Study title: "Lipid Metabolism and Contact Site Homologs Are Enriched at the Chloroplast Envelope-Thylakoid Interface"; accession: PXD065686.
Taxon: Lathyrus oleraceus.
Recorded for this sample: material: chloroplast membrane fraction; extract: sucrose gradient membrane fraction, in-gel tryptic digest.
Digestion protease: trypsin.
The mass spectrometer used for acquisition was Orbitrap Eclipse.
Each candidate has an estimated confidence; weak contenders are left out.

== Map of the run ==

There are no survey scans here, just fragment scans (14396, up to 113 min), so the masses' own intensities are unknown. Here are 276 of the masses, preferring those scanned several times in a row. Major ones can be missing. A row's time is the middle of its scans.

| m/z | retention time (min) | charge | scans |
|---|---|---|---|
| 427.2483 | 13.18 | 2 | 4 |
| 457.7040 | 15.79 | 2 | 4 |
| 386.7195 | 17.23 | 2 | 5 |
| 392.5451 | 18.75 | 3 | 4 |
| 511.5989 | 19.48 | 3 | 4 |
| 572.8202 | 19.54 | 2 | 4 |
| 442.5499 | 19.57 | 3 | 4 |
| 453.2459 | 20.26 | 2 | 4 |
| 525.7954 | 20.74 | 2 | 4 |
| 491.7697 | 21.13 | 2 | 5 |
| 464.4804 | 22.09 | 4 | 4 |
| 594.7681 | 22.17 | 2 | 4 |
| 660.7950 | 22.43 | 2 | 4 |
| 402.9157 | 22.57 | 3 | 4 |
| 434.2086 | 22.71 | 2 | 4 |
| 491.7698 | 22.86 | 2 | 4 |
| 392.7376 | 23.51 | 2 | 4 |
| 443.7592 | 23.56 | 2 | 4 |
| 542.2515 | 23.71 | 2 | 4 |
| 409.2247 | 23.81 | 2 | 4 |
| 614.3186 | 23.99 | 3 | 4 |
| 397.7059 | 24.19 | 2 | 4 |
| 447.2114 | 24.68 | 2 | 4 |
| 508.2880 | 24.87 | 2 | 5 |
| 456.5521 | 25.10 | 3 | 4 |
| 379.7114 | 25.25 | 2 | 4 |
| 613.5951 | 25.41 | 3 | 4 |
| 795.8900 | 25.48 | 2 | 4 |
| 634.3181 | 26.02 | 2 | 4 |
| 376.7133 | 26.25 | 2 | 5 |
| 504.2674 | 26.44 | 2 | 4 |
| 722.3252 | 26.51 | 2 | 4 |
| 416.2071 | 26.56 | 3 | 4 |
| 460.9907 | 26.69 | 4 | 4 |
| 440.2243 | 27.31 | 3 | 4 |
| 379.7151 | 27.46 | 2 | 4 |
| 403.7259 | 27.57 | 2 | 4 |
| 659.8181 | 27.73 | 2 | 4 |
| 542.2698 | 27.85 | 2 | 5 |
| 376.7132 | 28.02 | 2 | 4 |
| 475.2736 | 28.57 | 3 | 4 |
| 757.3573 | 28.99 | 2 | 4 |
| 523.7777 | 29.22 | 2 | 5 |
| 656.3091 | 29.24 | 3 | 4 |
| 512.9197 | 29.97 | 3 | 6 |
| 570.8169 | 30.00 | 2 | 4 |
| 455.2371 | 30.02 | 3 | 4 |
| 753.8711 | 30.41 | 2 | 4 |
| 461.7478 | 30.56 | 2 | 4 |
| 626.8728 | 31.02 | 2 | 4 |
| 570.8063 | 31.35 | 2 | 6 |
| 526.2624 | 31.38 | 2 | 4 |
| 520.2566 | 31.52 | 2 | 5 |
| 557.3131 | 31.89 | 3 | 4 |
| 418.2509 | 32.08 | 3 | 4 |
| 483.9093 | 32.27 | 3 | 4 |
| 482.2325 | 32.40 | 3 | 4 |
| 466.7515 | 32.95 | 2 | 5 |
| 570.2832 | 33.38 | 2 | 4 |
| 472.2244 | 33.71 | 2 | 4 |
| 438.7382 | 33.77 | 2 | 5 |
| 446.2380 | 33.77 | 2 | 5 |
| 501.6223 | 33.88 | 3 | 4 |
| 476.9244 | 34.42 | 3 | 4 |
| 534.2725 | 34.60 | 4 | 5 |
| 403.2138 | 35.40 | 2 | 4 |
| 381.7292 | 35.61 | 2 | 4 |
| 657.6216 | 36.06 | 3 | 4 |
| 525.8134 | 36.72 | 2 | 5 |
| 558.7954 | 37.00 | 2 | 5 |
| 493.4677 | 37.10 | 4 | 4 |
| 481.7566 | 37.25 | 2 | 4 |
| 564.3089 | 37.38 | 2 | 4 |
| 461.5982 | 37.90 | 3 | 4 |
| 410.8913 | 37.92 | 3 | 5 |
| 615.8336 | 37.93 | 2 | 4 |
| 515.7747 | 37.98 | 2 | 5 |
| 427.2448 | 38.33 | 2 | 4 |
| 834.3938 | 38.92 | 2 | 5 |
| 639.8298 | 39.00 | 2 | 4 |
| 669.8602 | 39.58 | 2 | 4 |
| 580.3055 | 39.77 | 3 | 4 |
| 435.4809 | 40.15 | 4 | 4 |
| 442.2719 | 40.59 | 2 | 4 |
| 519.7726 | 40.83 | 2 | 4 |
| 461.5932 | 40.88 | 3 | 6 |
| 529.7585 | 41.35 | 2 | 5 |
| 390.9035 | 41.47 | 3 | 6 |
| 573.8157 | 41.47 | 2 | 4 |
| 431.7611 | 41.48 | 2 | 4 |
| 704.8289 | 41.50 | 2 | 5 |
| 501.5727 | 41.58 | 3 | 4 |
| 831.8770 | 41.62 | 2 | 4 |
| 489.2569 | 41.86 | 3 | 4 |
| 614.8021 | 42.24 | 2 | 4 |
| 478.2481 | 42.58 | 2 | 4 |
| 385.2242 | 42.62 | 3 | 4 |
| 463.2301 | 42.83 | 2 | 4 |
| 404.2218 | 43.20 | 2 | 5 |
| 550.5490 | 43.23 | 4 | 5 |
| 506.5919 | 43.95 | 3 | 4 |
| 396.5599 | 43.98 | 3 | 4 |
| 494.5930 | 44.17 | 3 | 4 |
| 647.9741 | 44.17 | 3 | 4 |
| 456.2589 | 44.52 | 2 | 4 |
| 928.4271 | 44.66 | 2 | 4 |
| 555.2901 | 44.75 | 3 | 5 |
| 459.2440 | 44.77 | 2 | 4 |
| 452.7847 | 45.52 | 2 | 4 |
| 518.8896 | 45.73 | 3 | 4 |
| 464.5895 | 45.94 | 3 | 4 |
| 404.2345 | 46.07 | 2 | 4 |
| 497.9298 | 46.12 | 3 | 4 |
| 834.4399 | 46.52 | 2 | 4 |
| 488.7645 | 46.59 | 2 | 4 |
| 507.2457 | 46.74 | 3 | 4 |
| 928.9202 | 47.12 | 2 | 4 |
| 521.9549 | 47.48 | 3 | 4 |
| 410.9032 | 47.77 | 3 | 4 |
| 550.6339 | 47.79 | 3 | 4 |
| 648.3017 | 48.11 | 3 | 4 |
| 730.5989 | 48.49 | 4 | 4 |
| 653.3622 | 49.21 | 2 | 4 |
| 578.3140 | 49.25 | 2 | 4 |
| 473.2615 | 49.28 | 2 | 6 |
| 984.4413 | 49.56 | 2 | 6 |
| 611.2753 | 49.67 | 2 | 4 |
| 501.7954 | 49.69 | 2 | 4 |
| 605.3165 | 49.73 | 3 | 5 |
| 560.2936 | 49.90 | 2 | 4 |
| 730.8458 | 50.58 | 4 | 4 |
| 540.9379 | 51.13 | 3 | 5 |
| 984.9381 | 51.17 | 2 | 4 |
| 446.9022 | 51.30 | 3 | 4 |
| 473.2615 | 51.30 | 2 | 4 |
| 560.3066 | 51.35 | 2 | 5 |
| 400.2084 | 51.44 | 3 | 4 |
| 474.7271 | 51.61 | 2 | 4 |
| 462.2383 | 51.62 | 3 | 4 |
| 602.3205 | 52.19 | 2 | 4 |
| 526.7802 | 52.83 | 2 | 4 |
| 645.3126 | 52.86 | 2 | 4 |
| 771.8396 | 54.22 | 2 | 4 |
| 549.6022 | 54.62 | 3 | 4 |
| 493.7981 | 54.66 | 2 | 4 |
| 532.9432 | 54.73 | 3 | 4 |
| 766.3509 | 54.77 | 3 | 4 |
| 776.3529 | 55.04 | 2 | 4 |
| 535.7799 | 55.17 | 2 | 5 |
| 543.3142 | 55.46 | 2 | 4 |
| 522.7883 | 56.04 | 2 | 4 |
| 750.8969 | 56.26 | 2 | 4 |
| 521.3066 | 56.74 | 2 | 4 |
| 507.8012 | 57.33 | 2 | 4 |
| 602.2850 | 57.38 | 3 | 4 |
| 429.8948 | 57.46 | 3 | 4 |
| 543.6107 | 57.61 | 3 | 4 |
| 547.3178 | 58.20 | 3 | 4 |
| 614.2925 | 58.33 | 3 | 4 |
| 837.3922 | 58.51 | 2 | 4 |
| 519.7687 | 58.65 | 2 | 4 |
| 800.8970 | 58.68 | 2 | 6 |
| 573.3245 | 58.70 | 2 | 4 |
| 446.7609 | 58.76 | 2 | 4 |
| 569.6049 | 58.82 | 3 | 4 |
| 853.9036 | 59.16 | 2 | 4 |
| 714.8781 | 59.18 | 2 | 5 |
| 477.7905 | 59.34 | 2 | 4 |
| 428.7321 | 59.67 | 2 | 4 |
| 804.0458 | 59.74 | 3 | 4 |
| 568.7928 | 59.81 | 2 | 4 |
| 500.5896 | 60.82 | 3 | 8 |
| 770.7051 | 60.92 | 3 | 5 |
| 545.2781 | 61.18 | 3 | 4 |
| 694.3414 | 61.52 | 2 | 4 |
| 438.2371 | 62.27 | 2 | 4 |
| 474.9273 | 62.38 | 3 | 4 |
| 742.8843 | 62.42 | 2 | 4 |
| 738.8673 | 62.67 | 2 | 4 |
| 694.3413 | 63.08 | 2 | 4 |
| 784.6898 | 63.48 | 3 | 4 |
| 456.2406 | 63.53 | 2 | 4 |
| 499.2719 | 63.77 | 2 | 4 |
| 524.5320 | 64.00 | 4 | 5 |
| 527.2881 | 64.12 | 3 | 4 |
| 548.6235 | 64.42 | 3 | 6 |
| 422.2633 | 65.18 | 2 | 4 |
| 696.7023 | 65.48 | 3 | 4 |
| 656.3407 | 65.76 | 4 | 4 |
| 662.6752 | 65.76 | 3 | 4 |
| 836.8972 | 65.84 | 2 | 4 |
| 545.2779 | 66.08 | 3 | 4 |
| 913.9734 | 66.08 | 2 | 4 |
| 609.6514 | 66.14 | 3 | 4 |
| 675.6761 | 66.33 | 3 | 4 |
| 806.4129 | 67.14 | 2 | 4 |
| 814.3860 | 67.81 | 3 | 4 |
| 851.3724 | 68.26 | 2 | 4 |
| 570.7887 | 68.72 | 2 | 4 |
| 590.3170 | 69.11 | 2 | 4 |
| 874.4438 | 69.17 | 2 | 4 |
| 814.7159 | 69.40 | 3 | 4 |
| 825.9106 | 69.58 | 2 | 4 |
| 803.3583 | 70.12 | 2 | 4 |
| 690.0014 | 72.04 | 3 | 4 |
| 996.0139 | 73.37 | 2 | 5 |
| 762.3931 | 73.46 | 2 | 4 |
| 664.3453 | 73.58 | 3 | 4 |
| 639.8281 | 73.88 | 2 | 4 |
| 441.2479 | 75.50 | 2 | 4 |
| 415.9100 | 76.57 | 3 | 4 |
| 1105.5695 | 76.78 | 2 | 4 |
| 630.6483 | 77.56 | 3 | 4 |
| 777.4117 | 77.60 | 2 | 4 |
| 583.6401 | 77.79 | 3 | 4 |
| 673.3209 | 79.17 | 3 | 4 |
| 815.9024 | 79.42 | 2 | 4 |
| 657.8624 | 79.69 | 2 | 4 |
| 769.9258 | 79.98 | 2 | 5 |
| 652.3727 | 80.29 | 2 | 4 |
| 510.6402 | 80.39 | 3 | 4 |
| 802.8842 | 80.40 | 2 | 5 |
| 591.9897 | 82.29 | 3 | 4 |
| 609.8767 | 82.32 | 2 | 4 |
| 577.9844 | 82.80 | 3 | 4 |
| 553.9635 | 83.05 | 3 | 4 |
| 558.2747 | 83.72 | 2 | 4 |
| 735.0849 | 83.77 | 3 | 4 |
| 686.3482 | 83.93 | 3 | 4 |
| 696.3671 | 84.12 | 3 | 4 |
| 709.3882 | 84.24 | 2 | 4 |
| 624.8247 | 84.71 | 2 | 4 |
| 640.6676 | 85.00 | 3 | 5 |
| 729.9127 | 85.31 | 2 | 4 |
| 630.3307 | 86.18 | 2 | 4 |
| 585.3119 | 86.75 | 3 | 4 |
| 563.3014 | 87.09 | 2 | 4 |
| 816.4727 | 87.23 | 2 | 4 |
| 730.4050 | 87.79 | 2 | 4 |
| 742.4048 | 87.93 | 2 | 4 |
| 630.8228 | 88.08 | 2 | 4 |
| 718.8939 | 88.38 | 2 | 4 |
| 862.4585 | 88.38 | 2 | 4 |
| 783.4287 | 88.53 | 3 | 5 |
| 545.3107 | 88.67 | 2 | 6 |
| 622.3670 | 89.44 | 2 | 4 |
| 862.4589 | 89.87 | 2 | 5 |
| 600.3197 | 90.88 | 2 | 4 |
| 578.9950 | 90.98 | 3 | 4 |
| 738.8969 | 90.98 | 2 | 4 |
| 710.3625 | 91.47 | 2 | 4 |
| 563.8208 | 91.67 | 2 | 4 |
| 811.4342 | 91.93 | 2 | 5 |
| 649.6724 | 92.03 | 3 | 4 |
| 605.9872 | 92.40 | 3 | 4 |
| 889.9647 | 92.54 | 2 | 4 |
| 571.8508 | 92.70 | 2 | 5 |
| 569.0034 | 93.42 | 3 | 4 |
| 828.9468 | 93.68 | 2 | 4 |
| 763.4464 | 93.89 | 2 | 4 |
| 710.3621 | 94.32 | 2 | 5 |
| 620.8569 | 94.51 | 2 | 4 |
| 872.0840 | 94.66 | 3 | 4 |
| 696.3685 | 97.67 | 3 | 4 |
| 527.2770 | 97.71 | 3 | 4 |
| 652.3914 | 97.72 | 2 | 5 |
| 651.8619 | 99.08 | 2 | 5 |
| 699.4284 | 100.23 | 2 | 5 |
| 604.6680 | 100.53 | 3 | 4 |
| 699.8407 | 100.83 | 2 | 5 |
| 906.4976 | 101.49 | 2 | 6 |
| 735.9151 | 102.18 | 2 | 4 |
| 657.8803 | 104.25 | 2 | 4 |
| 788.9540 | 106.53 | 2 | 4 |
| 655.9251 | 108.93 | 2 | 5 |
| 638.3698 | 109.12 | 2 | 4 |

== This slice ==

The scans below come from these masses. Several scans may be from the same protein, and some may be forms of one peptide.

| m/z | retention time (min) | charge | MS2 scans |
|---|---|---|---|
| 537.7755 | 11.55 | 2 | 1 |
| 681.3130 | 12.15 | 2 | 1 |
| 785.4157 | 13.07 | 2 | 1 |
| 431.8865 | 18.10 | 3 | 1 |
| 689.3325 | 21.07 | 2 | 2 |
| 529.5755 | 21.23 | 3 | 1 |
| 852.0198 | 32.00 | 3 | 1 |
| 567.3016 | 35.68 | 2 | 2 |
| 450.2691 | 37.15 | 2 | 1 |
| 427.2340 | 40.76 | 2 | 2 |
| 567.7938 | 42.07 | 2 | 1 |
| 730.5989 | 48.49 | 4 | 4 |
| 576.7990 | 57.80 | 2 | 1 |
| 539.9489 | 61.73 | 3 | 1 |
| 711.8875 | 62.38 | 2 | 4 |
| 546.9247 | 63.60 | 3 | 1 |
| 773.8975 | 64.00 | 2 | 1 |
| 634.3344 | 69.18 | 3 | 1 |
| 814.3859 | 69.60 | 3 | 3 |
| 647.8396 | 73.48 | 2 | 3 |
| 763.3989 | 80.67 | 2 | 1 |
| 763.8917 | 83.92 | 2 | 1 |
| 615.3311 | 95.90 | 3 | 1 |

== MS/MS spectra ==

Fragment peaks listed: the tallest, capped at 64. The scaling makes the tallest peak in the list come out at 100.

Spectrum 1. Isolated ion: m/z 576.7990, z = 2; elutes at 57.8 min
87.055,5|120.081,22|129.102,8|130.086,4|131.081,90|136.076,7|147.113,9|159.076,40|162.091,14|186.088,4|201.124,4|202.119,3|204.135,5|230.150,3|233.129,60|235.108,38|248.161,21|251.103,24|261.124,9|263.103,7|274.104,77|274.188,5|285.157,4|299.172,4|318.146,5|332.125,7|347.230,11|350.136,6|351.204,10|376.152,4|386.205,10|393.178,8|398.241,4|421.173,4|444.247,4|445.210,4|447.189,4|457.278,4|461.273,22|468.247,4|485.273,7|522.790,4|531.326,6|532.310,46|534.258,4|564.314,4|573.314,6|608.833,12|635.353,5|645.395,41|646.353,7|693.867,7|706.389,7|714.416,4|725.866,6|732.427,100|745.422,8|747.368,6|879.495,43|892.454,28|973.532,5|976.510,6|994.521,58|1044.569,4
Peak annotations: 147.113 is y1 +K | 248.161 is y2 +T | 347.230 is y3 +V | 461.273 is y4 +N | 532.310 is y5 +A | 645.395 is y6 +L | 732.427 is y7 +S | 879.495 is y8 +F | 994.521 is y9 +D | 159.076 is b2 +SA | 274.104 is b3 +D | 421.173 is b4 +F | 129.102 is y1-H2O | 130.086 is y1-NH3 | 230.150 is y2-H2O | 444.247 is y4-NH3 | 714.416 is y7-H2O | 976.510 is y9-H2O | 131.081 is a2 | 393.178 is a4 | 186.088 is internal AN | 201.124 is internal SL | 235.108 is internal FS | 263.103 is internal DF | 285.157 is internal ANV | 299.172 is internal LAN | 332.125 is internal DFS-H2O | 350.136 is internal DFS | 386.205 is internal SLAN | 398.241 is internal LANV | 87.055 is N immonium | 120.081 is F immonium
Match: SADFSLANVTK (confidence 99%)
Probable co-eluting peptide: DYSM(ox)ATADIVDKEVR [z=3] - 274.188 is y2 | 531.326 is y4 | 646.353 is y5 | 745.422 is y6 | 973.532 is y8 | 1044.569 is y9

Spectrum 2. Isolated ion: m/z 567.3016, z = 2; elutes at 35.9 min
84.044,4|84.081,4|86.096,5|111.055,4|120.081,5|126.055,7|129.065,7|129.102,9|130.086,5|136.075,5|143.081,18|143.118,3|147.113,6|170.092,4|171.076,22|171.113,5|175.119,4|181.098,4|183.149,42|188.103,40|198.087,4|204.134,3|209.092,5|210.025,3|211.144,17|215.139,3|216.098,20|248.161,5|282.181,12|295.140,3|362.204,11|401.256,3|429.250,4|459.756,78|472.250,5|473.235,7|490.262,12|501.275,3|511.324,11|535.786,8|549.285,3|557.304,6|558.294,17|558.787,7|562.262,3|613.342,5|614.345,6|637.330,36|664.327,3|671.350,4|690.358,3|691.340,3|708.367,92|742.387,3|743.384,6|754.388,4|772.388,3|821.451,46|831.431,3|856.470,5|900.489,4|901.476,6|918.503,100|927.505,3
Peak annotations: 147.113 is y1 +K | 248.161 is y2 +T | 362.204 is y3 +N | 490.262 is y4 +Q | 637.330 is y5 +F | 708.367 is y6 +A | 821.451 is y7 +L | 918.503 is y8 +P | 459.756 is y8²⁺ | 216.098 is b2 +NT | 129.102 is y1-H2O | 130.086 is y1-NH3 | 472.250 is y4-H2O | 473.235 is y4-NH3 | 690.358 is y6-H2O | 691.340 is y6-NH3 | 900.489 is y8-H2O | 901.476 is y8-NH3 | 501.275 is y9-H2O²⁺ | 198.087 is b2-H2O | 295.140 is b3-H2O | 754.388 is b7-H2O | 188.103 is a2 | 558.294 is p-H2O²⁺ | 558.787 is p-NH3²⁺ | 183.149 is internal PL-CO | 211.144 is internal PL | 282.181 is internal PLA | 429.250 is internal PLAF | 557.304 is internal PLAFQ | 671.350 is internal PLAFQN | 84.044 is Q-NH3 immonium | 84.081 is K-NH3 immonium | 86.096 is L/I immonium | 120.081 is F immonium
Match: NTPLAFQNTK (confidence 99%)

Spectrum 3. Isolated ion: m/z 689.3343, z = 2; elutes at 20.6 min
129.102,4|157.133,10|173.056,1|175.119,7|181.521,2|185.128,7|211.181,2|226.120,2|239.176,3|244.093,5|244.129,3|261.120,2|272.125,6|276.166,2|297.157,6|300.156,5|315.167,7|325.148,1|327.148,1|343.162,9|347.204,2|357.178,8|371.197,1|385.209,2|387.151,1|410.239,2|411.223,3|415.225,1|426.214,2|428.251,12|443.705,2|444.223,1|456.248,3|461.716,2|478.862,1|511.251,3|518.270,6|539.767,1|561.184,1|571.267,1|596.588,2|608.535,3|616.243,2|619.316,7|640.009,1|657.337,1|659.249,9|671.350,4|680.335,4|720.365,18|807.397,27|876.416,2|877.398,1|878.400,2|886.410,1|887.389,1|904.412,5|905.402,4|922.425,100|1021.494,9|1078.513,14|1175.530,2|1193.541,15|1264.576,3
Peak annotations: 175.119 is y1 +R | 276.166 is y2 +T | 347.204 is y3 +A | 518.270 is y5 +GN | 619.316 is y6 +T | 720.365 is y7 +T | 807.397 is y8 +S | 922.425 is y9 +N(deam) | 461.716 is y9²⁺ | 1021.494 is y10 +V | 511.251 is y10²⁺ | 1078.513 is y11 +G | 1193.541 is y12 +D | 1264.576 is y13 +A | 185.128 is b2 +IA | 300.156 is b3 +D | 357.178 is b4 +G | 456.248 is b5 +V | 444.223 is y4-NH3 | 904.412 is y9-H2O | 905.402 is y9-NH3 | 1175.530 is y12-H2O | 157.133 is a2 | 428.251 is a5 | 680.335 is p-H2O²⁺ | 173.056 is internal DG | 244.093 is internal ADG | 272.125 is internal DGV | 343.162 is internal ADGV | 387.151 is internal DGVN(deam)
Match: IADGVN(deam)STTGNATR (confidence 99%)

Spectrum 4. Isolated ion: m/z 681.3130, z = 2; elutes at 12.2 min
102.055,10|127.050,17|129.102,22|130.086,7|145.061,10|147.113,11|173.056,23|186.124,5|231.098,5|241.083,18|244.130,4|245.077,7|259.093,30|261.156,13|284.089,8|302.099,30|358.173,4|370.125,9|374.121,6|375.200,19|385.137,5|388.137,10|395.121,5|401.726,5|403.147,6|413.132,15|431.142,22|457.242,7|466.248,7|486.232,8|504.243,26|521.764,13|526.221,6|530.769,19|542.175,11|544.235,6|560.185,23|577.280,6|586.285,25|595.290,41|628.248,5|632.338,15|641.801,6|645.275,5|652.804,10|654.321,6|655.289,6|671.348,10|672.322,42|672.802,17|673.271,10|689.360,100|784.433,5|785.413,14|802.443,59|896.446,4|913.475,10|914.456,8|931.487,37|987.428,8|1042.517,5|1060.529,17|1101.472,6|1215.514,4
Peak annotations: 147.113 is y1 +K | 261.156 is y2 +N | 375.200 is y3 +N | 504.243 is y4 +E | 632.338 is y5 +K | 689.360 is y6 +G | 802.443 is y7 +L | 401.726 is y7²⁺ | 931.487 is y8 +E | 466.248 is y8²⁺ | 1060.529 is y9 +E | 530.769 is y9²⁺ | 595.290 is y10²⁺ +E | 652.804 is y11²⁺ +D | 173.056 is b2 +GD | 302.099 is b3 +E | 431.142 is b4 +E | 560.185 is b5 +E | 673.271 is b6 +L | 987.428 is b9 +GKE | 1101.472 is b10 +N | 1215.514 is b11 +N | 129.102 is y1-H2O | 130.086 is y1-NH3 | 244.130 is y2-NH3 | 358.173 is y3-NH3 | 486.232 is y4-H2O | 671.348 is y6-H2O | 784.433 is y7-H2O | 785.413 is y7-NH3 | 913.475 is y8-H2O | 914.456 is y8-NH3 | 457.242 is y8-H2O²⁺ | 1042.517 is y9-H2O | 521.764 is y9-H2O²⁺ | 586.285 is y10-H2O²⁺ | 284.089 is b3-H2O | 413.132 is b4-H2O | 542.175 is b5-H2O | 145.061 is a2 | 403.147 is a4 | 645.275 is a6 | 672.802 is p-NH3²⁺ | 186.124 is internal GK | 231.098 is internal EE-CO | 241.083 is internal EE-H2O | 245.077 is internal DE | 259.093 is internal EE | 370.125 is internal EEE-H2O | 374.121 is internal DEE | 388.137 is internal EEE | 102.055 is E immonium
Match: GDEEELGKENNK (confidence 99%)

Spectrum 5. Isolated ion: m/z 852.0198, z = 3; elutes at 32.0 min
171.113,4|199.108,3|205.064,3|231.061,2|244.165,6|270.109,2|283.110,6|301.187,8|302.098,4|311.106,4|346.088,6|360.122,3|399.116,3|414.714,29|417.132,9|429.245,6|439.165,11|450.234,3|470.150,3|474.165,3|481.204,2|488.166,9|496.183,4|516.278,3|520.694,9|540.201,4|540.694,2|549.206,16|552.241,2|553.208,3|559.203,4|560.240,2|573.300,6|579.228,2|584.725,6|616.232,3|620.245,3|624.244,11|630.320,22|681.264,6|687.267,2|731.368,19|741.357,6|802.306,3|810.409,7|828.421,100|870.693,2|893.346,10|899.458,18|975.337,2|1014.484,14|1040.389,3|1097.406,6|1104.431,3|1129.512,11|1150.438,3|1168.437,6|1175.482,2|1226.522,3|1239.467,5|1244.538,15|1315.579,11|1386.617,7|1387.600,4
Peak annotations: 244.165 is y2 +PK | 301.187 is y3 +G | 429.245 is y5 +GA | 516.278 is y6 +S | 573.300 is y7 +G | 630.320 is y8 +G | 731.368 is y9 +T | 828.421 is y10 +P | 414.714 is y10²⁺ | 899.458 is y11 +A | 450.234 is y11²⁺ | 1014.484 is y12 +D | 1129.512 is y13 +D | 1244.538 is y14 +D | 1315.579 is y15 +A | 1386.617 is y16 +A | 311.106 is b2 +M(ox)Y | 439.165 is b3 +Q | 496.183 is b4 +G | 553.208 is b5 +G | 624.244 is b6 +A | 681.264 is b7 +G | 893.346 is b9 +PD | 1040.389 is b10 +M(ox) | 1097.406 is b11 +G | 1168.437 is b12 +A | 1239.467 is b13 +A | 810.409 is y10-H2O | 1226.522 is y14-H2O | 1150.438 is b12-H2O | 1175.482 is b13-CH4SO | 283.110 is a2 | 171.113 is internal PT-CO | 199.108 is internal PT | 205.064 is internal M(ox)G | 231.061 is internal DD | 270.109 is internal GPD | 302.098 is internal ADD | 346.088 is internal DDD | 360.122 is internal PDM(ox)
Match: M(ox)YQGGAGPDM(ox)GAAADDDAPTGGSGAGPK (confidence 99%)

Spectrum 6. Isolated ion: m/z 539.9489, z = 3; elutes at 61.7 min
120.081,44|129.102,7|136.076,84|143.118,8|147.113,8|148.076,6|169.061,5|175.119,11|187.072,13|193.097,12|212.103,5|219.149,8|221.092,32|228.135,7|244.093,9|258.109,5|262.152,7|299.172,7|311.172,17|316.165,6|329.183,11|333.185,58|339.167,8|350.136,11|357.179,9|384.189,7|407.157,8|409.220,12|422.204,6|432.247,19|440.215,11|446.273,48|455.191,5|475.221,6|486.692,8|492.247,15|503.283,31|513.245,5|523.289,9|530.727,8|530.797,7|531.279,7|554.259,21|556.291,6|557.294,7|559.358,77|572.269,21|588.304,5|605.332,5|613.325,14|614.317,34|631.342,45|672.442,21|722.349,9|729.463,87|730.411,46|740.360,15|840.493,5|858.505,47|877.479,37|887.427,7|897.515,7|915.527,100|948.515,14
Peak annotations: no assignments
Match: unassigned
Several fragments fit a peptide of similar m/z: EGAVTGGPAFVQAVGEK [z=3] - 147.113 is y1 | 187.072 is b2 | 258.109 is b3 | 357.179 is b4 | 432.247 is y4 | 503.283 is y5 | 572.269 is b7 | 631.342 is y6 | 730.411 is y7 | 740.360 is b9 | 877.479 is y8 | 887.427 is b10 | 948.515 is y9

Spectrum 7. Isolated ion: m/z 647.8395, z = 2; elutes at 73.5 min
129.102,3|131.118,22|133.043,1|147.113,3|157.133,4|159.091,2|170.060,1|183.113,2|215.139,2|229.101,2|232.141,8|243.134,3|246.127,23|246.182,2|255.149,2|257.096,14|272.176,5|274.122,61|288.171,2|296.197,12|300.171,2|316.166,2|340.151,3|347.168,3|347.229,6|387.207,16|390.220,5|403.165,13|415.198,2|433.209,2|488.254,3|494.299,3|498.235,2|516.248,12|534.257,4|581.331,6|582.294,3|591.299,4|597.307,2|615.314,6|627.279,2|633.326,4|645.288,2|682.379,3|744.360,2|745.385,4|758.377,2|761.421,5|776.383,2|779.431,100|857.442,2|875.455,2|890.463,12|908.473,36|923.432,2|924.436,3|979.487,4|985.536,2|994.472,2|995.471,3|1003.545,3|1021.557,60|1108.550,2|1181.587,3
Peak annotations: 147.113 is y1 +K | 246.182 is y2 +V | 347.229 is y3 +T | 494.299 is y4 +F | 581.331 is y5 +S | 682.379 is y6 +T | 779.431 is y7 +P | 390.220 is y7²⁺ | 908.473 is y8 +E | 1021.557 is y9 +L | 1181.587 is y10 +C(cam) | 591.299 is y10²⁺ | 274.122 is b2 +LC(cam) | 387.207 is b3 +L | 516.248 is b4 +E | 129.102 is y1-H2O | 761.421 is y7-H2O | 890.463 is y8-H2O | 1003.545 is y9-H2O | 582.294 is y10-H2O²⁺ | 498.235 is b4-H2O | 246.127 is a2 | 488.254 is a4 | 215.139 is internal LE-CO | 243.134 is internal LE | 403.165 is internal C(cam)LE | 433.209 is internal PTSF | 534.257 is internal PTSFT | 633.326 is internal PTSFTV | 133.043 is C(cam) immonium
Match: LC(cam)LEPTSFTVK (confidence 99%)

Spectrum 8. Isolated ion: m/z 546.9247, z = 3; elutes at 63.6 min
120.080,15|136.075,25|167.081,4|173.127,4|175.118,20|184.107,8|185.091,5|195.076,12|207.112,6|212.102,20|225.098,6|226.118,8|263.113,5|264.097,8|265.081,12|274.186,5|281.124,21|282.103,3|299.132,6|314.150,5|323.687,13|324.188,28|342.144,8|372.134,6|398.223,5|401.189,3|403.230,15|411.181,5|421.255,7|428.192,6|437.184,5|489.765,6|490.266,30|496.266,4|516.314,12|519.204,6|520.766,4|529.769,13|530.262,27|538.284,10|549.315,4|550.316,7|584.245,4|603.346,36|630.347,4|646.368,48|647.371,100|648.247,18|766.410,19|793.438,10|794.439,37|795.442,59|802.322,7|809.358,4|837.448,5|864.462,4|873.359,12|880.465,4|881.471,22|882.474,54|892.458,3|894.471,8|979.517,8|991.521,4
Peak annotations: 175.118 is y1 +R | 403.230 is y3 +LD | 516.314 is y4 +L | 603.346 is y5 +S | 766.410 is y6 +Y | 837.448 is y7 +A | 894.471 is y8 +G | 991.521 is y9 +P | 496.266 is y9²⁺ | 225.098 is b2 +SH | 372.134 is b3 +M(ox) | 519.204 is b4 +F | 648.247 is b5 +E | 802.322 is b7 +PG | 873.359 is b8 +A | 437.184 is b8²⁺ | 584.245 is b5-CH4SO | 809.358 is b8-CH4SO | 226.118 is internal PGA | 120.080 is F immonium | 136.075 is Y immonium
Match: SHM(ox)FEPGAYSLLDR (confidence 99%)
Probable co-eluting peptide: NPSFPQFVR [z=2] - 212.102 is b2 | 274.186 is y2 | 421.255 is y3 | 549.315 is y4 | 646.368 is y5 | 793.438 is y6 | 880.465 is y7

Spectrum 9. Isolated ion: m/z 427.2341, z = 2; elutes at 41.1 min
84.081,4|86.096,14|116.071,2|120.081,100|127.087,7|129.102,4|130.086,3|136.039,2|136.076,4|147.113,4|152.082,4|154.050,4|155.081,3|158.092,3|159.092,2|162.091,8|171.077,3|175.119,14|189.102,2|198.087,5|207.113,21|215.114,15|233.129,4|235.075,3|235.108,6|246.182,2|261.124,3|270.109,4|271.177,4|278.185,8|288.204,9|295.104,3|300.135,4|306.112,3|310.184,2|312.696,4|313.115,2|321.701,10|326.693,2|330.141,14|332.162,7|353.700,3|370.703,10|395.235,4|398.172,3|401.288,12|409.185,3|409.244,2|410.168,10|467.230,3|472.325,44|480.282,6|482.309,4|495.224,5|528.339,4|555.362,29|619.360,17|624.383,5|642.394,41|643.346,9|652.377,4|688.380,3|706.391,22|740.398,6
Peak annotations: 175.119 is y1 +R | 288.204 is y2 +L | 401.288 is y3 +L | 472.325 is y4 +A | 619.360 is y5 +M(ox) | 310.184 is y5²⁺ | 706.391 is y6 +S | 353.700 is y6²⁺ | 235.108 is b2 +FS | 158.092 is y1-NH3 | 271.177 is y2-NH3 | 555.362 is y5-CH4SO | 278.185 is y5-CH4SO²⁺ | 642.394 is y6-CH4SO | 688.380 is y6-H2O | 321.701 is y6-CH4SO²⁺ | 207.113 is a2 | 395.235 is p-CH4SO²⁺ | 235.075 is internal SM(ox) | 306.112 is internal SM(ox)A | 332.162 is internal M(ox)AL | 86.096 is L/I immonium | 120.081 is F immonium
Match: FSM(ox)ALLR (confidence 99%)

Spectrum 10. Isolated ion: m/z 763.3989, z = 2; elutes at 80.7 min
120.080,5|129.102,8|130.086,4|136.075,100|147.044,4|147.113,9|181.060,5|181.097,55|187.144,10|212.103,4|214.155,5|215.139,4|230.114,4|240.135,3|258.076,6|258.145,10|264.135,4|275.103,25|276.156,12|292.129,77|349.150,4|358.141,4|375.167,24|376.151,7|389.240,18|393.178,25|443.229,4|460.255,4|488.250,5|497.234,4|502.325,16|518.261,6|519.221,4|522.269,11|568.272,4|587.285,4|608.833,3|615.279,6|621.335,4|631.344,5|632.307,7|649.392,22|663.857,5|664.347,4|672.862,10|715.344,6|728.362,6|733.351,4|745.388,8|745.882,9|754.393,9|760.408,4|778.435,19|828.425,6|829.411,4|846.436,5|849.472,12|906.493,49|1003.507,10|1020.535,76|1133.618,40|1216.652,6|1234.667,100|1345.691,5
Peak annotations: 147.113 is y1 +K | 276.156 is y2 +E | 389.240 is y3 +L | 502.325 is y4 +L | 649.392 is y5 +F | 778.435 is y6 +E | 849.472 is y7 +A | 906.493 is y8 +G | 1020.535 is y9 +N | 1133.618 is y10 +L | 1234.667 is y11 +T | 292.129 is b2 +YQ | 393.178 is b3 +T | 129.102 is y1-H2O | 130.086 is y1-NH3 | 258.145 is y2-H2O | 1003.507 is y9-NH3 | 1216.652 is y11-H2O | 608.833 is y11-H2O²⁺ | 1345.691 is y12-NH3 | 672.862 is y12-H2O²⁺ | 275.103 is b2-NH3 | 375.167 is b3-H2O | 376.151 is b3-NH3 | 488.250 is b4-H2O | 264.135 is a2 | 754.393 is p-H2O²⁺ | 187.144 is internal TL-CO | 212.103 is internal QT-H2O | 215.139 is internal TL | 230.114 is internal QT | 120.080 is F immonium | 136.075 is Y immonium
Match: YQTLNGAEFLLEK (confidence 99%)

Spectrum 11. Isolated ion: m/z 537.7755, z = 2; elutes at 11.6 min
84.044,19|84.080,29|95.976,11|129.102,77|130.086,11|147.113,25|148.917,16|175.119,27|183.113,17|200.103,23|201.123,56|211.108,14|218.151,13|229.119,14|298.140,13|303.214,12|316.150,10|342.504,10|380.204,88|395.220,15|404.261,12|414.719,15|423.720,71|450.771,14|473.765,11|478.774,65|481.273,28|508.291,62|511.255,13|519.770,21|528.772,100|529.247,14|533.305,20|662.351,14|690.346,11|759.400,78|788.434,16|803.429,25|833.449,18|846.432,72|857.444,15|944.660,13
Peak annotations: 175.119 is y1 +R | 303.214 is y2 +K | 404.261 is y3 +T | 533.305 is y4 +E | 662.351 is y5 +E | 759.400 is y6 +P | 380.204 is y6²⁺ | 846.432 is y7 +S | 423.720 is y7²⁺ | 229.119 is b2 +EV | 316.150 is b3 +S | 414.719 is y7-H2O²⁺ | 211.108 is b2-H2O | 298.140 is b3-H2O | 201.123 is a2 | 528.772 is p-H2O²⁺ | 84.044 is E-H2O immonium | 84.080 is K-NH3 immonium
Match: EVSPEETKR (confidence 99%)

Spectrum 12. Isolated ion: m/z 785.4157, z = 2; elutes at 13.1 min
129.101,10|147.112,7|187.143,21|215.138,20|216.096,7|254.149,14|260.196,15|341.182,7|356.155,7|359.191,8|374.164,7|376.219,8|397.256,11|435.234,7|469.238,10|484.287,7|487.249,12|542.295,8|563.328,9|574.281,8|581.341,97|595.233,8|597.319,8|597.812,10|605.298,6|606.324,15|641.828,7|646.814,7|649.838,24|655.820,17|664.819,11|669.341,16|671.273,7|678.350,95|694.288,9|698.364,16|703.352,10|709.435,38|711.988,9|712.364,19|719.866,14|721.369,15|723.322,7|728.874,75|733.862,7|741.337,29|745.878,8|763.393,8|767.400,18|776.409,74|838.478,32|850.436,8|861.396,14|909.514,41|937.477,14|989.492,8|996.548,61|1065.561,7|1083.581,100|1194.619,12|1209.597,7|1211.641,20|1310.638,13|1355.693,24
Peak annotations: 147.112 is y1 +K | 260.196 is y2 +L | 397.256 is y3 +H | 484.287 is y4 +S | 581.341 is y5 +P | 709.435 is y6 +K | 838.478 is y7 +E | 909.514 is y8 +A | 996.548 is y9 +S | 1083.581 is y10 +S | 542.295 is y10²⁺ | 1211.641 is y11 +Q | 606.324 is y11²⁺ | 649.838 is y12²⁺ +S | 1355.693 is y13 +G | 678.350 is y13²⁺ | 728.874 is y14²⁺ +T | 215.138 is b2 +LT | 359.191 is b4 +GS | 487.249 is b5 +Q | 574.281 is b6 +S | 861.396 is b9 +SAE | 989.492 is b10 +K | 1310.638 is b13 +PSH | 655.820 is b13²⁺ | 712.364 is b14²⁺ +L | 129.101 is y1-H2O | 563.328 is y5-H2O | 1065.561 is y10-H2O | 1194.619 is y11-NH3 | 597.319 is y11-H2O²⁺ | 597.812 is y11-NH3²⁺ | 669.341 is y13-H2O²⁺ | 719.866 is y14-H2O²⁺ | 254.149 is b3-H2O | 341.182 is b4-H2O | 469.238 is b5-H2O | 646.814 is b13-H2O²⁺ | 703.352 is b14-H2O²⁺ | 187.143 is a2 | 776.409 is p-H2O²⁺ | 216.096 is internal SQ | 374.164 is internal TGSQ | 435.234 is internal PSHL
Match: LTGSQSSAEKPSHLK (confidence 99%)

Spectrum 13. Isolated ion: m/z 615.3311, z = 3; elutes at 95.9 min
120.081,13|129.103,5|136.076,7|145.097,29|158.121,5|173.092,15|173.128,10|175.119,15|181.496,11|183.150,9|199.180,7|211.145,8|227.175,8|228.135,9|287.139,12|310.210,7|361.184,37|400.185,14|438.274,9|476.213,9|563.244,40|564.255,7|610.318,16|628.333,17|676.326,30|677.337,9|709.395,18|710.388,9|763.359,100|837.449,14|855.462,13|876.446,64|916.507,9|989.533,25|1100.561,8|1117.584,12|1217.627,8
Peak annotations: 175.119 is y1 +R | 361.184 is y3 +GE | 476.213 is y4 +D | 563.244 is y5 +S | 676.326 is y6 +L | 763.359 is y7 +S | 876.446 is y8 +L | 989.533 is y9 +I | 1117.584 is y10 +Q | 173.092 is b2 +TA | 628.333 is b7 | 855.462 is b9 +VQ | 287.139 is y2-NH3 | 1100.561 is y10-NH3 | 400.185 is b5-H2O | 610.318 is b7-H2O | 709.395 is b8-H2O | 837.449 is b9-H2O | 145.097 is a2 | 183.150 is internal PL-CO | 199.180 is internal IL-CO | 211.145 is internal PL | 227.175 is internal IL | 228.135 is internal VQ | 438.274 is internal PLVQ
Match: TASGTPLVQILSLSDGER (confidence 99%)

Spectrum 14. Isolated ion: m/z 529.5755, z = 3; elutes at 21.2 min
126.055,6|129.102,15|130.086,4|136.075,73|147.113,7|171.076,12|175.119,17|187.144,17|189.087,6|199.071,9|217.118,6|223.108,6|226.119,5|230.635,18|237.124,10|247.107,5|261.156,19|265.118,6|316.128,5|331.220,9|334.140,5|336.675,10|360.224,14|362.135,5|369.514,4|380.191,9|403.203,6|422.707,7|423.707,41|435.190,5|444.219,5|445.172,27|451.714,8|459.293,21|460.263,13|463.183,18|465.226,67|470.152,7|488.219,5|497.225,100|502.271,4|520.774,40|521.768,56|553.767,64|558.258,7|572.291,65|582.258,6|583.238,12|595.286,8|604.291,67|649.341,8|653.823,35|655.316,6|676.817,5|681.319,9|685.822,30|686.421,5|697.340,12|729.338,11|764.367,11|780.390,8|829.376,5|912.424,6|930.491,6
Peak annotations: 175.119 is y1 +R | 331.220 is y2 +R | 460.263 is y3 +E | 230.635 is y3²⁺ | 336.675 is y5²⁺ +PD | 380.191 is y6²⁺ +S | 423.707 is y7²⁺ +S | 497.225 is y8²⁺ +M(ox) | 553.767 is y9²⁺ +I | 604.291 is y10²⁺ +T | 685.822 is y11²⁺ +Y | 729.338 is y12²⁺ +S | 558.258 is y4-NH3 | 655.316 is y5-NH3 | 829.376 is y7-NH3 | 465.226 is y8-CH4SO²⁺ | 488.219 is y8-H2O²⁺ | 521.768 is y9-CH4SO²⁺ | 572.291 is y10-CH4SO²⁺ | 595.286 is y10-H2O²⁺ | 653.823 is y11-CH4SO²⁺ | 676.817 is y11-H2O²⁺ | 697.340 is y12-CH4SO²⁺ | 199.071 is b2-H2O | 362.135 is b3-H2O | 463.183 is b4-H2O | 189.087 is a2 | 237.124 is internal YT-CO | 247.107 is internal YT-H2O | 265.118 is internal YT | 435.190 is internal IM(ox)SS | 136.075 is Y immonium
Match: ESYTIM(ox)SSPDERR (confidence 99%)

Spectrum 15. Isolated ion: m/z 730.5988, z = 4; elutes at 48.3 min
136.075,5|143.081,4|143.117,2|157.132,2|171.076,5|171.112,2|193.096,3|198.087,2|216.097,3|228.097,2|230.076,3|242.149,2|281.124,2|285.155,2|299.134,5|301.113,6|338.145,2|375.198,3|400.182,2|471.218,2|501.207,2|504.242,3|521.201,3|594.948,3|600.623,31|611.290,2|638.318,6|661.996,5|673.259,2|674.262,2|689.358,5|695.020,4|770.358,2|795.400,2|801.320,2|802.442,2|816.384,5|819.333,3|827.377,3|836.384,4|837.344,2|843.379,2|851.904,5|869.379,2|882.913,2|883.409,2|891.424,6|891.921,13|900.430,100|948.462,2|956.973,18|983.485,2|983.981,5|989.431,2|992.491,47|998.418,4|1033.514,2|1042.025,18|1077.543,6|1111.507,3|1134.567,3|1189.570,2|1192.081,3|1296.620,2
Against scan 4, this peptide measures about 1557.75 Da heavier. The peaks in common include that scan's y3, y4, y6 and y7.
Peak annotations: 375.198 is y3 +NNK | 504.242 is y4 +E | 689.358 is y6 +GK | 802.442 is y7 +L | 1189.570 is y10 +EEE | 816.384 is y15²⁺ | 851.904 is y16²⁺ +A | 900.430 is y17²⁺ +P | 600.623 is y17³⁺ | 956.973 is y18²⁺ +L | 638.318 is y18³⁺ | 992.491 is y19²⁺ +A | 661.996 is y19³⁺ | 1042.025 is y20²⁺ +V | 695.020 is y20³⁺ | 1077.543 is y21²⁺ +A | 1134.567 is y22²⁺ +N | 1192.081 is y23²⁺ +D | 216.097 is b3 +GAS | 837.344 is b9 | 891.424 is y17-H2O²⁺ | 891.921 is y17-NH3²⁺ | 948.462 is y18-NH3²⁺ | 983.485 is y19-H2O²⁺ | 983.981 is y19-NH3²⁺ | 1033.514 is y20-NH3²⁺ | 198.087 is b3-H2O | 299.134 is b4-H2O | 819.333 is b9-H2O | 989.431 is b11-H2O | 143.117 is internal AV-CO | 171.112 is internal AV | 230.076 is internal DN | 242.149 is internal AVA | 285.155 is internal NAV | 301.113 is internal DNA | 400.182 is internal DNAV | 136.075 is Y immonium
Match: GASTGYDNAVALPAGGRGDEEELGKENNK (confidence 99%)

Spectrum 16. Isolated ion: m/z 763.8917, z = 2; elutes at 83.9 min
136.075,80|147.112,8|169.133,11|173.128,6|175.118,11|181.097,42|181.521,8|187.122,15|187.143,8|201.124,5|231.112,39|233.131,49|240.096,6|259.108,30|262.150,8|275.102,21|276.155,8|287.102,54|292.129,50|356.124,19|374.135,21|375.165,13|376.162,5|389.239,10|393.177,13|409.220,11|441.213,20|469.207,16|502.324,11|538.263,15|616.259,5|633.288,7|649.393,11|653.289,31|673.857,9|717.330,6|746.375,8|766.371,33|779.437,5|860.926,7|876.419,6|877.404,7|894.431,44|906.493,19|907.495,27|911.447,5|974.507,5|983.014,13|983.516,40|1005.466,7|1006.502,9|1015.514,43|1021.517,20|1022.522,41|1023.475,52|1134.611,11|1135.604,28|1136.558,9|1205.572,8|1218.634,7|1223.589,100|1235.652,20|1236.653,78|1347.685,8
Compared with scan 10, the neutral mass is about 0.99 Da heavier. The peaks in common include scan 10's b2, b3, y1, y2, y3, y4, y5 and y8. Moved by the same mass: that scan's y9 to 1021.517, y10 to 1134.611, y11 to 1235.652.
Peak annotations: 147.112 is y1 +K | 276.155 is y2 +E | 389.239 is y3 +L | 502.324 is y4 +L | 649.393 is y5 +F | 906.493 is y8 +GAE | 1021.517 is y9 +N(deam) | 1134.611 is y10 +L | 1235.652 is y11 +T | 292.129 is b2 +YQ | 393.177 is b3 +T | 1218.634 is y11-NH3 | 275.102 is b2-NH3 | 375.165 is b3-H2O | 136.075 is Y immonium
Match: YQTLN(deam)GAEFLLEK (confidence 99%)

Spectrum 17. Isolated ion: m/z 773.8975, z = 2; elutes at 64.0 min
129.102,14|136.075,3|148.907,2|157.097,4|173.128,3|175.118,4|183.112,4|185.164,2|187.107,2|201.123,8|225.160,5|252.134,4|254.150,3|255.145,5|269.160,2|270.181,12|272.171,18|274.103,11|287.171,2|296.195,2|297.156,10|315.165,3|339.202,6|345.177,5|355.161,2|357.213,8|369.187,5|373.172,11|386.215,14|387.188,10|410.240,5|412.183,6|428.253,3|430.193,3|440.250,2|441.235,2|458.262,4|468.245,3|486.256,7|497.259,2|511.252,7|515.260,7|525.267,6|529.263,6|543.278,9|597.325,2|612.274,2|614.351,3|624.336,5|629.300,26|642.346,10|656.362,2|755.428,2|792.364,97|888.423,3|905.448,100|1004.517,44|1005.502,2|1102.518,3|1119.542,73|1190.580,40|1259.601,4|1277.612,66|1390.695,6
Peak annotations: 175.118 is y1 +R | 272.171 is y2 +P | 386.215 is y3 +N | 515.260 is y4 +E | 629.300 is y5 +N | 792.364 is y6 +Y | 905.448 is y7 +I | 1004.517 is y8 +V | 1119.542 is y9 +D | 1190.580 is y10 +A | 1277.612 is y11 +S | 1390.695 is y12 +I | 157.097 is b2 +GV | 270.181 is b3 +I | 357.213 is b4 +S | 428.253 is b5 +A | 543.278 is b6 +D | 642.346 is b7 +V | 755.428 is b8 +I | 255.145 is y2-NH3 | 369.187 is y3-NH3 | 612.274 is y5-NH3 | 888.423 is y7-NH3 | 1102.518 is y9-NH3 | 1259.601 is y11-H2O | 339.202 is b4-H2O | 410.240 is b5-H2O | 525.267 is b6-H2O | 624.336 is b7-H2O | 129.102 is a2 | 614.351 is a7 | 173.128 is internal IS-CO | 183.112 is internal IS-H2O | 201.123 is internal IS | 274.103 is internal SAD | 373.172 is internal SADV | 387.188 is internal ISAD | 136.075 is Y immonium
Match: GVISADVIYNENPR (confidence 99%)

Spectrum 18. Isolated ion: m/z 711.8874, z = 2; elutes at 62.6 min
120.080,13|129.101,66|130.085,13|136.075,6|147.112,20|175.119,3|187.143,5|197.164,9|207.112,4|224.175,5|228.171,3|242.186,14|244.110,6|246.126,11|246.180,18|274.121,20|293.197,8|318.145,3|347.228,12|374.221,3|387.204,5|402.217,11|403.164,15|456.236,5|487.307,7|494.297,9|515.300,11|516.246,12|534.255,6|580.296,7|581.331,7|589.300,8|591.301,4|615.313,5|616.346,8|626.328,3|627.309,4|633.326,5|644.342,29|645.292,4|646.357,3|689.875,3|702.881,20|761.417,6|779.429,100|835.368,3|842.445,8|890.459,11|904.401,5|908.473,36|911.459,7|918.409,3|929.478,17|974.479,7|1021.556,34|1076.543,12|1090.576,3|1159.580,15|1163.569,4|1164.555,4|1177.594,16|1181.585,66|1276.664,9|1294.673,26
Against scan 7, the neutral mass is about 128.10 Da heavier. Recurring here: that scan's y3, y4, y5, y7, y8, y9, y10 and y10²⁺. Shifted by that mass: that scan's b2 to 402.217 (b3 here), b3 to 515.300 (b4 here), b4 to 644.342 (b5 here).
Peak annotations: 147.112 is y1 +K | 246.180 is y2 +V | 347.228 is y3 +T | 494.297 is y4 +F | 581.331 is y5 +S | 779.429 is y7 +PT | 908.473 is y8 +E | 1021.556 is y9 +L | 1181.585 is y10 +C(cam) | 591.301 is y10²⁺ | 1294.673 is y11 +L | 242.186 is b2 +KL | 402.217 is b3 +C(cam) | 515.300 is b4 +L | 644.342 is b5 +E | 842.445 is b7 +PT | 929.478 is b8 +S | 1076.543 is b9 +F | 1177.594 is b10 +T | 589.300 is b10²⁺ | 1276.664 is b11 +V | 129.101 is y1-H2O | 130.085 is y1-NH3 | 228.171 is y2-H2O | 761.417 is y7-H2O | 890.459 is y8-H2O | 1163.569 is y10-H2O | 1164.555 is y10-NH3 | 224.175 is b2-H2O | 626.328 is b5-H2O | 627.309 is b5-NH3 | 911.459 is b8-H2O | 456.236 is b8-H2O²⁺ | 1159.580 is b10-H2O | 580.296 is b10-H2O²⁺ | 374.221 is a3 | 487.307 is a4 | 616.346 is a5 | 702.881 is p-H2O²⁺ | 246.126 is internal LC(cam)-CO | 274.121 is internal LC(cam) | 387.204 is internal LC(cam)L | 403.164 is internal C(cam)LE | 516.246 is internal LC(cam)LE | 534.255 is internal PTSFT | 633.326 is internal PTSFTV | 120.080 is F immonium
Match: KLC(cam)LEPTSFTVK (confidence 99%)

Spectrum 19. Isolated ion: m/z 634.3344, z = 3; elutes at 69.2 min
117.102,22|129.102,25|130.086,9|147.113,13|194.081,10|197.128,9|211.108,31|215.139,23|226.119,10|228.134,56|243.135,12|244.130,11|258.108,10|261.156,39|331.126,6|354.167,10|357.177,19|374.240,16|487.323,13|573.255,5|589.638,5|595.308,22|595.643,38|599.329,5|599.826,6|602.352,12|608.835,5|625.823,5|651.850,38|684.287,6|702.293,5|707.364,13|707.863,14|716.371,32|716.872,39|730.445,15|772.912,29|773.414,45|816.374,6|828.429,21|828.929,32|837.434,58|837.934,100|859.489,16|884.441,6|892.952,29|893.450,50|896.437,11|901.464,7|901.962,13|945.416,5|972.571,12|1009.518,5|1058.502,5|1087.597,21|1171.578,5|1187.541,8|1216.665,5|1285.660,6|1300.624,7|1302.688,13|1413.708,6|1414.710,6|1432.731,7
Peak annotations: 147.113 is y1 +K | 261.156 is y2 +N | 374.240 is y3 +L | 487.323 is y4 +I | 602.352 is y5 +D | 730.445 is y6 +K | 859.489 is y7 +E | 972.571 is y8 +L | 1087.597 is y9 +D | 1302.688 is y11 +SQ | 651.850 is y11²⁺ | 716.371 is y12²⁺ +E | 772.912 is y13²⁺ +L | 837.434 is y14²⁺ +E | 901.464 is y15²⁺ +Q | 228.134 is b2 +VQ | 357.177 is b3 +E | 129.102 is y1-H2O | 130.086 is y1-NH3 | 244.130 is y2-NH3 | 599.329 is y10-H2O²⁺ | 1285.660 is y11-NH3 | 1414.710 is y12-NH3 | 707.364 is y12-H2O²⁺ | 707.863 is y12-NH3²⁺ | 828.429 is y14-H2O²⁺ | 892.952 is y15-NH3²⁺ | 211.108 is b2-NH3 | 215.139 is internal EL-CO | 243.135 is internal EL | 258.108 is internal QE | 331.126 is internal SQD | 599.826 is y10-H2O²⁺ M+1 | 716.872 is y12²⁺ M+1 | 773.414 is y13²⁺ M+1 | 828.929 is y14-H2O²⁺ M+1 | 837.934 is y14²⁺ M+1 | 893.450 is y15-NH3²⁺ M+1 | 901.962 is y15²⁺ M+1
Match: VQELESQDLEKDILNK (confidence 99%)

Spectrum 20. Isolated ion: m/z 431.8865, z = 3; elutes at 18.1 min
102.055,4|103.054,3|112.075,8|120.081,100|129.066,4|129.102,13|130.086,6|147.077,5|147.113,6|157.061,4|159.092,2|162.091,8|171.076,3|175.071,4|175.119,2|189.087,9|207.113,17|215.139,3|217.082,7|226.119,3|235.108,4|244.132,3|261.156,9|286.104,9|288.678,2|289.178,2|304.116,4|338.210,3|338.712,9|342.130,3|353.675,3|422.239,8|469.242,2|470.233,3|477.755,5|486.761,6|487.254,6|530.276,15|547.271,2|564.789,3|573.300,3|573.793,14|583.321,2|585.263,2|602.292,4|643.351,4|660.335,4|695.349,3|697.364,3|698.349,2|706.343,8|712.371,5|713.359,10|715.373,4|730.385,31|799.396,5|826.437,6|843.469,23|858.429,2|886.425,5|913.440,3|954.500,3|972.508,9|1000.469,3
Peak annotations: 147.113 is y1 +K | 261.156 is y2 +N | 487.254 is y4 +PE | 244.132 is y4²⁺ | 643.351 is y5 +R | 730.385 is y6 +S | 843.469 is y7 +I | 422.239 is y7²⁺ | 972.508 is y8 +E | 486.761 is y8²⁺ | 530.276 is y9²⁺ +S | 573.793 is y10²⁺ +S | 235.108 is b2 +FS | 129.102 is y1-H2O | 130.086 is y1-NH3 | 469.242 is y4-H2O | 712.371 is y6-H2O | 713.359 is y6-NH3 | 826.437 is y7-NH3 | 954.500 is y8-H2O | 477.755 is y8-H2O²⁺ | 564.789 is y10-H2O²⁺ | 207.113 is a2 | 147.077 is internal SS-CO | 157.061 is internal SS-H2O | 175.071 is internal SS | 189.087 is internal SE-CO | 217.082 is internal SE | 286.104 is internal SSE-H2O | 304.116 is internal SSE | 470.233 is internal SRPE | 102.055 is E immonium | 120.081 is F immonium
Match: FSSEISRPENK (confidence 99%)

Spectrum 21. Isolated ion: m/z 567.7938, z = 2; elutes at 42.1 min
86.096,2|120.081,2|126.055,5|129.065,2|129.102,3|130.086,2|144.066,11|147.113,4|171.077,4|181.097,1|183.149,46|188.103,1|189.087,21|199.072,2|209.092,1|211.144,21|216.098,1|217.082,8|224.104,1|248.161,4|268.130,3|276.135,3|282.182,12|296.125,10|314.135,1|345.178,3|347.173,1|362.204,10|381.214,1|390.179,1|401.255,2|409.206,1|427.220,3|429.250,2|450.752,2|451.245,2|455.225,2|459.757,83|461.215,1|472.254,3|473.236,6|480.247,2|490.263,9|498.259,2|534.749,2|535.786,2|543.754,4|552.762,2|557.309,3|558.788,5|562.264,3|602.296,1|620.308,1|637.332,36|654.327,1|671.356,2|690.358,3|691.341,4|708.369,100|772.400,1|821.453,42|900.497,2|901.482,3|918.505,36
Compared with scan 2, the neutral mass is about 0.98 Da heavier. Shared peaks include that scan's y2, y3, y4, y5, y6, y7, y8 and y8²⁺. Shifted by that mass: that scan's b2 to 217.082.
Peak annotations: 147.113 is y1 +K | 248.161 is y2 +T | 362.204 is y3 +N | 490.263 is y4 +Q | 637.332 is y5 +F | 708.369 is y6 +A | 821.453 is y7 +L | 918.505 is y8 +P | 459.757 is y8²⁺ | 217.082 is b2 +N(deam)T | 314.135 is b3 +P | 427.220 is b4 +L | 498.259 is b5 +A | 129.102 is y1-H2O | 130.086 is y1-NH3 | 345.178 is y3-NH3 | 472.254 is y4-H2O | 473.236 is y4-NH3 | 620.308 is y5-NH3 | 690.358 is y6-H2O | 691.341 is y6-NH3 | 900.497 is y8-H2O | 901.482 is y8-NH3 | 450.752 is y8-H2O²⁺ | 451.245 is y8-NH3²⁺ | 199.072 is b2-H2O | 296.125 is b3-H2O | 409.206 is b4-H2O | 480.247 is b5-H2O | 189.087 is a2 | 558.788 is p-H2O²⁺ | 183.149 is internal PL-CO | 188.103 is internal NT-CO | 211.144 is internal PL | 216.098 is internal NT | 276.135 is internal FQ | 282.182 is internal PLA | 347.173 is internal AFQ | 390.179 is internal FQN | 429.250 is internal PLAF | 461.215 is internal AFQN | 557.309 is internal PLAFQ | 671.356 is internal PLAFQN | 86.096 is L/I immonium | 120.081 is F immonium
Match: N(deam)TPLAFQNTK (confidence 99%)

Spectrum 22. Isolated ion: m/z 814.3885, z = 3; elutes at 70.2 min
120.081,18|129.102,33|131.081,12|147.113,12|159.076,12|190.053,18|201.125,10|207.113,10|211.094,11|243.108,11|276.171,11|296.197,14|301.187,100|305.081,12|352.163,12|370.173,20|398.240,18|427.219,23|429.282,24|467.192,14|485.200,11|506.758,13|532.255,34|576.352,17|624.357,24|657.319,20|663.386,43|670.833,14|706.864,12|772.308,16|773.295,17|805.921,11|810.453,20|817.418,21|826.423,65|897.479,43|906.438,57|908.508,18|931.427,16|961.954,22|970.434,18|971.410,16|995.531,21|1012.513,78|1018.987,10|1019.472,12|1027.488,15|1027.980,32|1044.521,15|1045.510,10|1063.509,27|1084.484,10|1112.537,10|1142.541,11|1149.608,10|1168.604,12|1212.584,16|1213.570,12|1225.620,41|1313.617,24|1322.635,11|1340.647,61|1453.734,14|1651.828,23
Peak annotations: 147.113 is y1 +K | 301.187 is y3 +PG | 429.282 is y4 +K | 576.352 is y5 +F | 663.386 is y6 +S | 810.453 is y7 +F | 897.479 is y8 +S | 1012.513 is y9 +D | 506.758 is y9²⁺ | 1168.604 is y11 +GV | 1225.620 is y12 +G | 1340.647 is y13 +D | 670.833 is y13²⁺ | 1453.734 is y14 +I | 1651.828 is y16 +PT | 826.423 is y16²⁺ | 906.438 is y17²⁺ +C(cam) | 1027.488 is y19²⁺ +NQ | 159.076 is b2 +GT | 129.102 is y1-H2O | 1322.635 is y13-H2O | 817.418 is y16-H2O²⁺ | 961.954 is y18-NH3²⁺ | 1018.987 is y19-NH3²⁺ | 370.173 is b5-H2O | 485.200 is b6-NH3 | 772.308 is b8-H2O | 773.295 is b8-NH3 | 1084.484 is b11-NH3 | 131.081 is a2 | 243.108 is internal NQ | 276.171 is internal FK | 427.219 is internal PTID | 120.081 is F immonium
Match: GTGTANQC(cam)PTIDGGVDSFSFKPGK (confidence 99%)

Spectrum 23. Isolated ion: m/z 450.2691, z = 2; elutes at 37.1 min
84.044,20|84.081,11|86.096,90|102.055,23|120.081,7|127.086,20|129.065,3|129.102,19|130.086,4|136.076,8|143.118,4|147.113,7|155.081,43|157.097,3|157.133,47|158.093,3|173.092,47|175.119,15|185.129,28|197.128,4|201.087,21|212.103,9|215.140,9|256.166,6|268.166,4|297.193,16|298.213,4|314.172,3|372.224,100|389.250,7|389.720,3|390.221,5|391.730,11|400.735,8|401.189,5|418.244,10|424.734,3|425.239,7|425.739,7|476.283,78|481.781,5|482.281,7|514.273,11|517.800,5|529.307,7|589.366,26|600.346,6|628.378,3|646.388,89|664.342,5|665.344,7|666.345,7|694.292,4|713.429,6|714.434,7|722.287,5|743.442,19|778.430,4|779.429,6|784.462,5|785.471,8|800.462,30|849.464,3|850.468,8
Peak annotations: 175.119 is y1 +R | 389.250 is y3 +TL | 476.283 is y4 +S | 589.366 is y5 +I | 646.388 is y6 +G | 743.442 is y7 +P | 372.224 is y7²⁺ | 800.462 is y8 +G | 400.735 is y8²⁺ | 157.097 is b2 +VG | 158.093 is y1-NH3 | 628.378 is y6-H2O | 391.730 is y8-H2O²⁺ | 129.102 is a2 | 127.086 is internal GP-CO | 155.081 is internal GP | 197.128 is internal TL-H2O | 212.103 is internal GPG | 215.140 is internal TL | 268.166 is internal PGI | 86.096 is L/I immonium
Match: VGPGISTLR (confidence 99%)

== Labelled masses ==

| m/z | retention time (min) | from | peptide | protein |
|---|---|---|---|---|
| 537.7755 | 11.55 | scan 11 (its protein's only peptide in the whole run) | EVSPEETKR | Synaptotagmin-2 (A0A9D4VSB3) (rests on one peptide) |
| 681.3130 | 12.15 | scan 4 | GDEEELGKENNK | PSBO |
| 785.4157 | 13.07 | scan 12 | LTGSQSSAEKPSHLK | Protein RETICULATA-RELATED 3 (A0A9D4XWY1) |
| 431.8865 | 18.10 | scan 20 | FSSEISRPENK | Thylakoid lumenal 29 kDa protein (A0A9D4YA34) |
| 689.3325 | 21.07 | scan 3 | IADGVN(deam)STTGNATR | Thylakoid lumenal 15 kDa protein 1, chloroplastic (A0A9D4WT81) |
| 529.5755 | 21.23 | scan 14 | ESYTIM(ox)SSPDERR | NAD(P)H-quinone oxidoreductase subunit U, chloroplastic (A0A9D4WP75) |
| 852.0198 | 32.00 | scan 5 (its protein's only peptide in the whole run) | M(ox)YQGGAGPDM(ox)GAAADDDAPTGGSGAGPK | Mediator of RNA polymerase II transcription subunit 37c (A0A9D4XWD6) (rests on one peptide) |
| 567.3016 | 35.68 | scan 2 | NTPLAFQNTK | PSBO |
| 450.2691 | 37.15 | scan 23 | VGPGISTLR | Myb-like domain-containing protein (A0A9D5AGZ2) |
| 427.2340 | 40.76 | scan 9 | FSM(ox)ALLR | Protein DETOXIFICATION (A0A9D4ZY97) |
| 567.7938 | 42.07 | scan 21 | N(deam)TPLAFQNTK | PSBO |
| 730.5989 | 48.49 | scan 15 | GASTGYDNAVALPAGGRGDEEELGKENNK | PSBO |
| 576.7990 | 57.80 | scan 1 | SADFSLANVTK | Thylakoid lumenal 15 kDa protein 1, chloroplastic (A0A9D4WT81) |
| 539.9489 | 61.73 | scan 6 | no label | - |
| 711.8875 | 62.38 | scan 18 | KLC(cam)LEPTSFTVK | PSBO |
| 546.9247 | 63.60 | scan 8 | SHM(ox)FEPGAYSLLDR | Protein RETICULATA-RELATED 3 (A0A9D4XWY1) |
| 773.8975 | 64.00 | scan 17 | GVISADVIYNENPR | RRM domain-containing protein (A0A9D4WMP7) |
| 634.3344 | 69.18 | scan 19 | VQELESQDLEKDILNK | NAD(P)H-quinone oxidoreductase subunit U, chloroplastic (A0A9D4WP75) |
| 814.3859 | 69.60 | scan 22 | GTGTANQC(cam)PTIDGGVDSFSFKPGK | PSBO |
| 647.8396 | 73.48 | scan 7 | LC(cam)LEPTSFTVK | PSBO |
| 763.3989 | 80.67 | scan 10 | YQTLNGAEFLLEK | Protein RETICULATA-RELATED 3 (A0A9D4XWY1) |
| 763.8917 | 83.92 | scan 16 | YQTLN(deam)GAEFLLEK | Protein RETICULATA-RELATED 3 (A0A9D4XWY1) |
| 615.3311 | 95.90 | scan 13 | TASGTPLVQILSLSDGER | DNA gyrase subunit A, chloroplastic/mitochondrial (A0A9D4W3W8) |

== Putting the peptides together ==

- Scans 1 and 3: 2 peptides of Thylakoid lumenal 15 kDa protein 1, chloroplastic (KIW84_053625, A0A9D4WT81). These scans cover residues 145-155 and 200-213 of its 219 residues.
- Scans 2, 4, 7, 15, 18, 21 and 22: 6 peptides of Oxygen-evolving enhancer protein 1, chloroplastic (PSBO, P14226). These scans cover residues 103-126, 131-142, 149-158 and 244-272 of its 329 residues.
- Scans 8, 10, 12 and 16: 3 peptides of Protein RETICULATA-RELATED 3 (KIW84_033874, A0A9D4XWY1). These scans cover residues 178-191, 259-271 and 303-317 of its 342 residues.
- Scans 14 and 19: 2 peptides of NAD(P)H-quinone oxidoreductase subunit U, chloroplastic (KIW84_053025, A0A9D4WP75). These scans cover residues 116-131 and 138-150 of its 215 residues.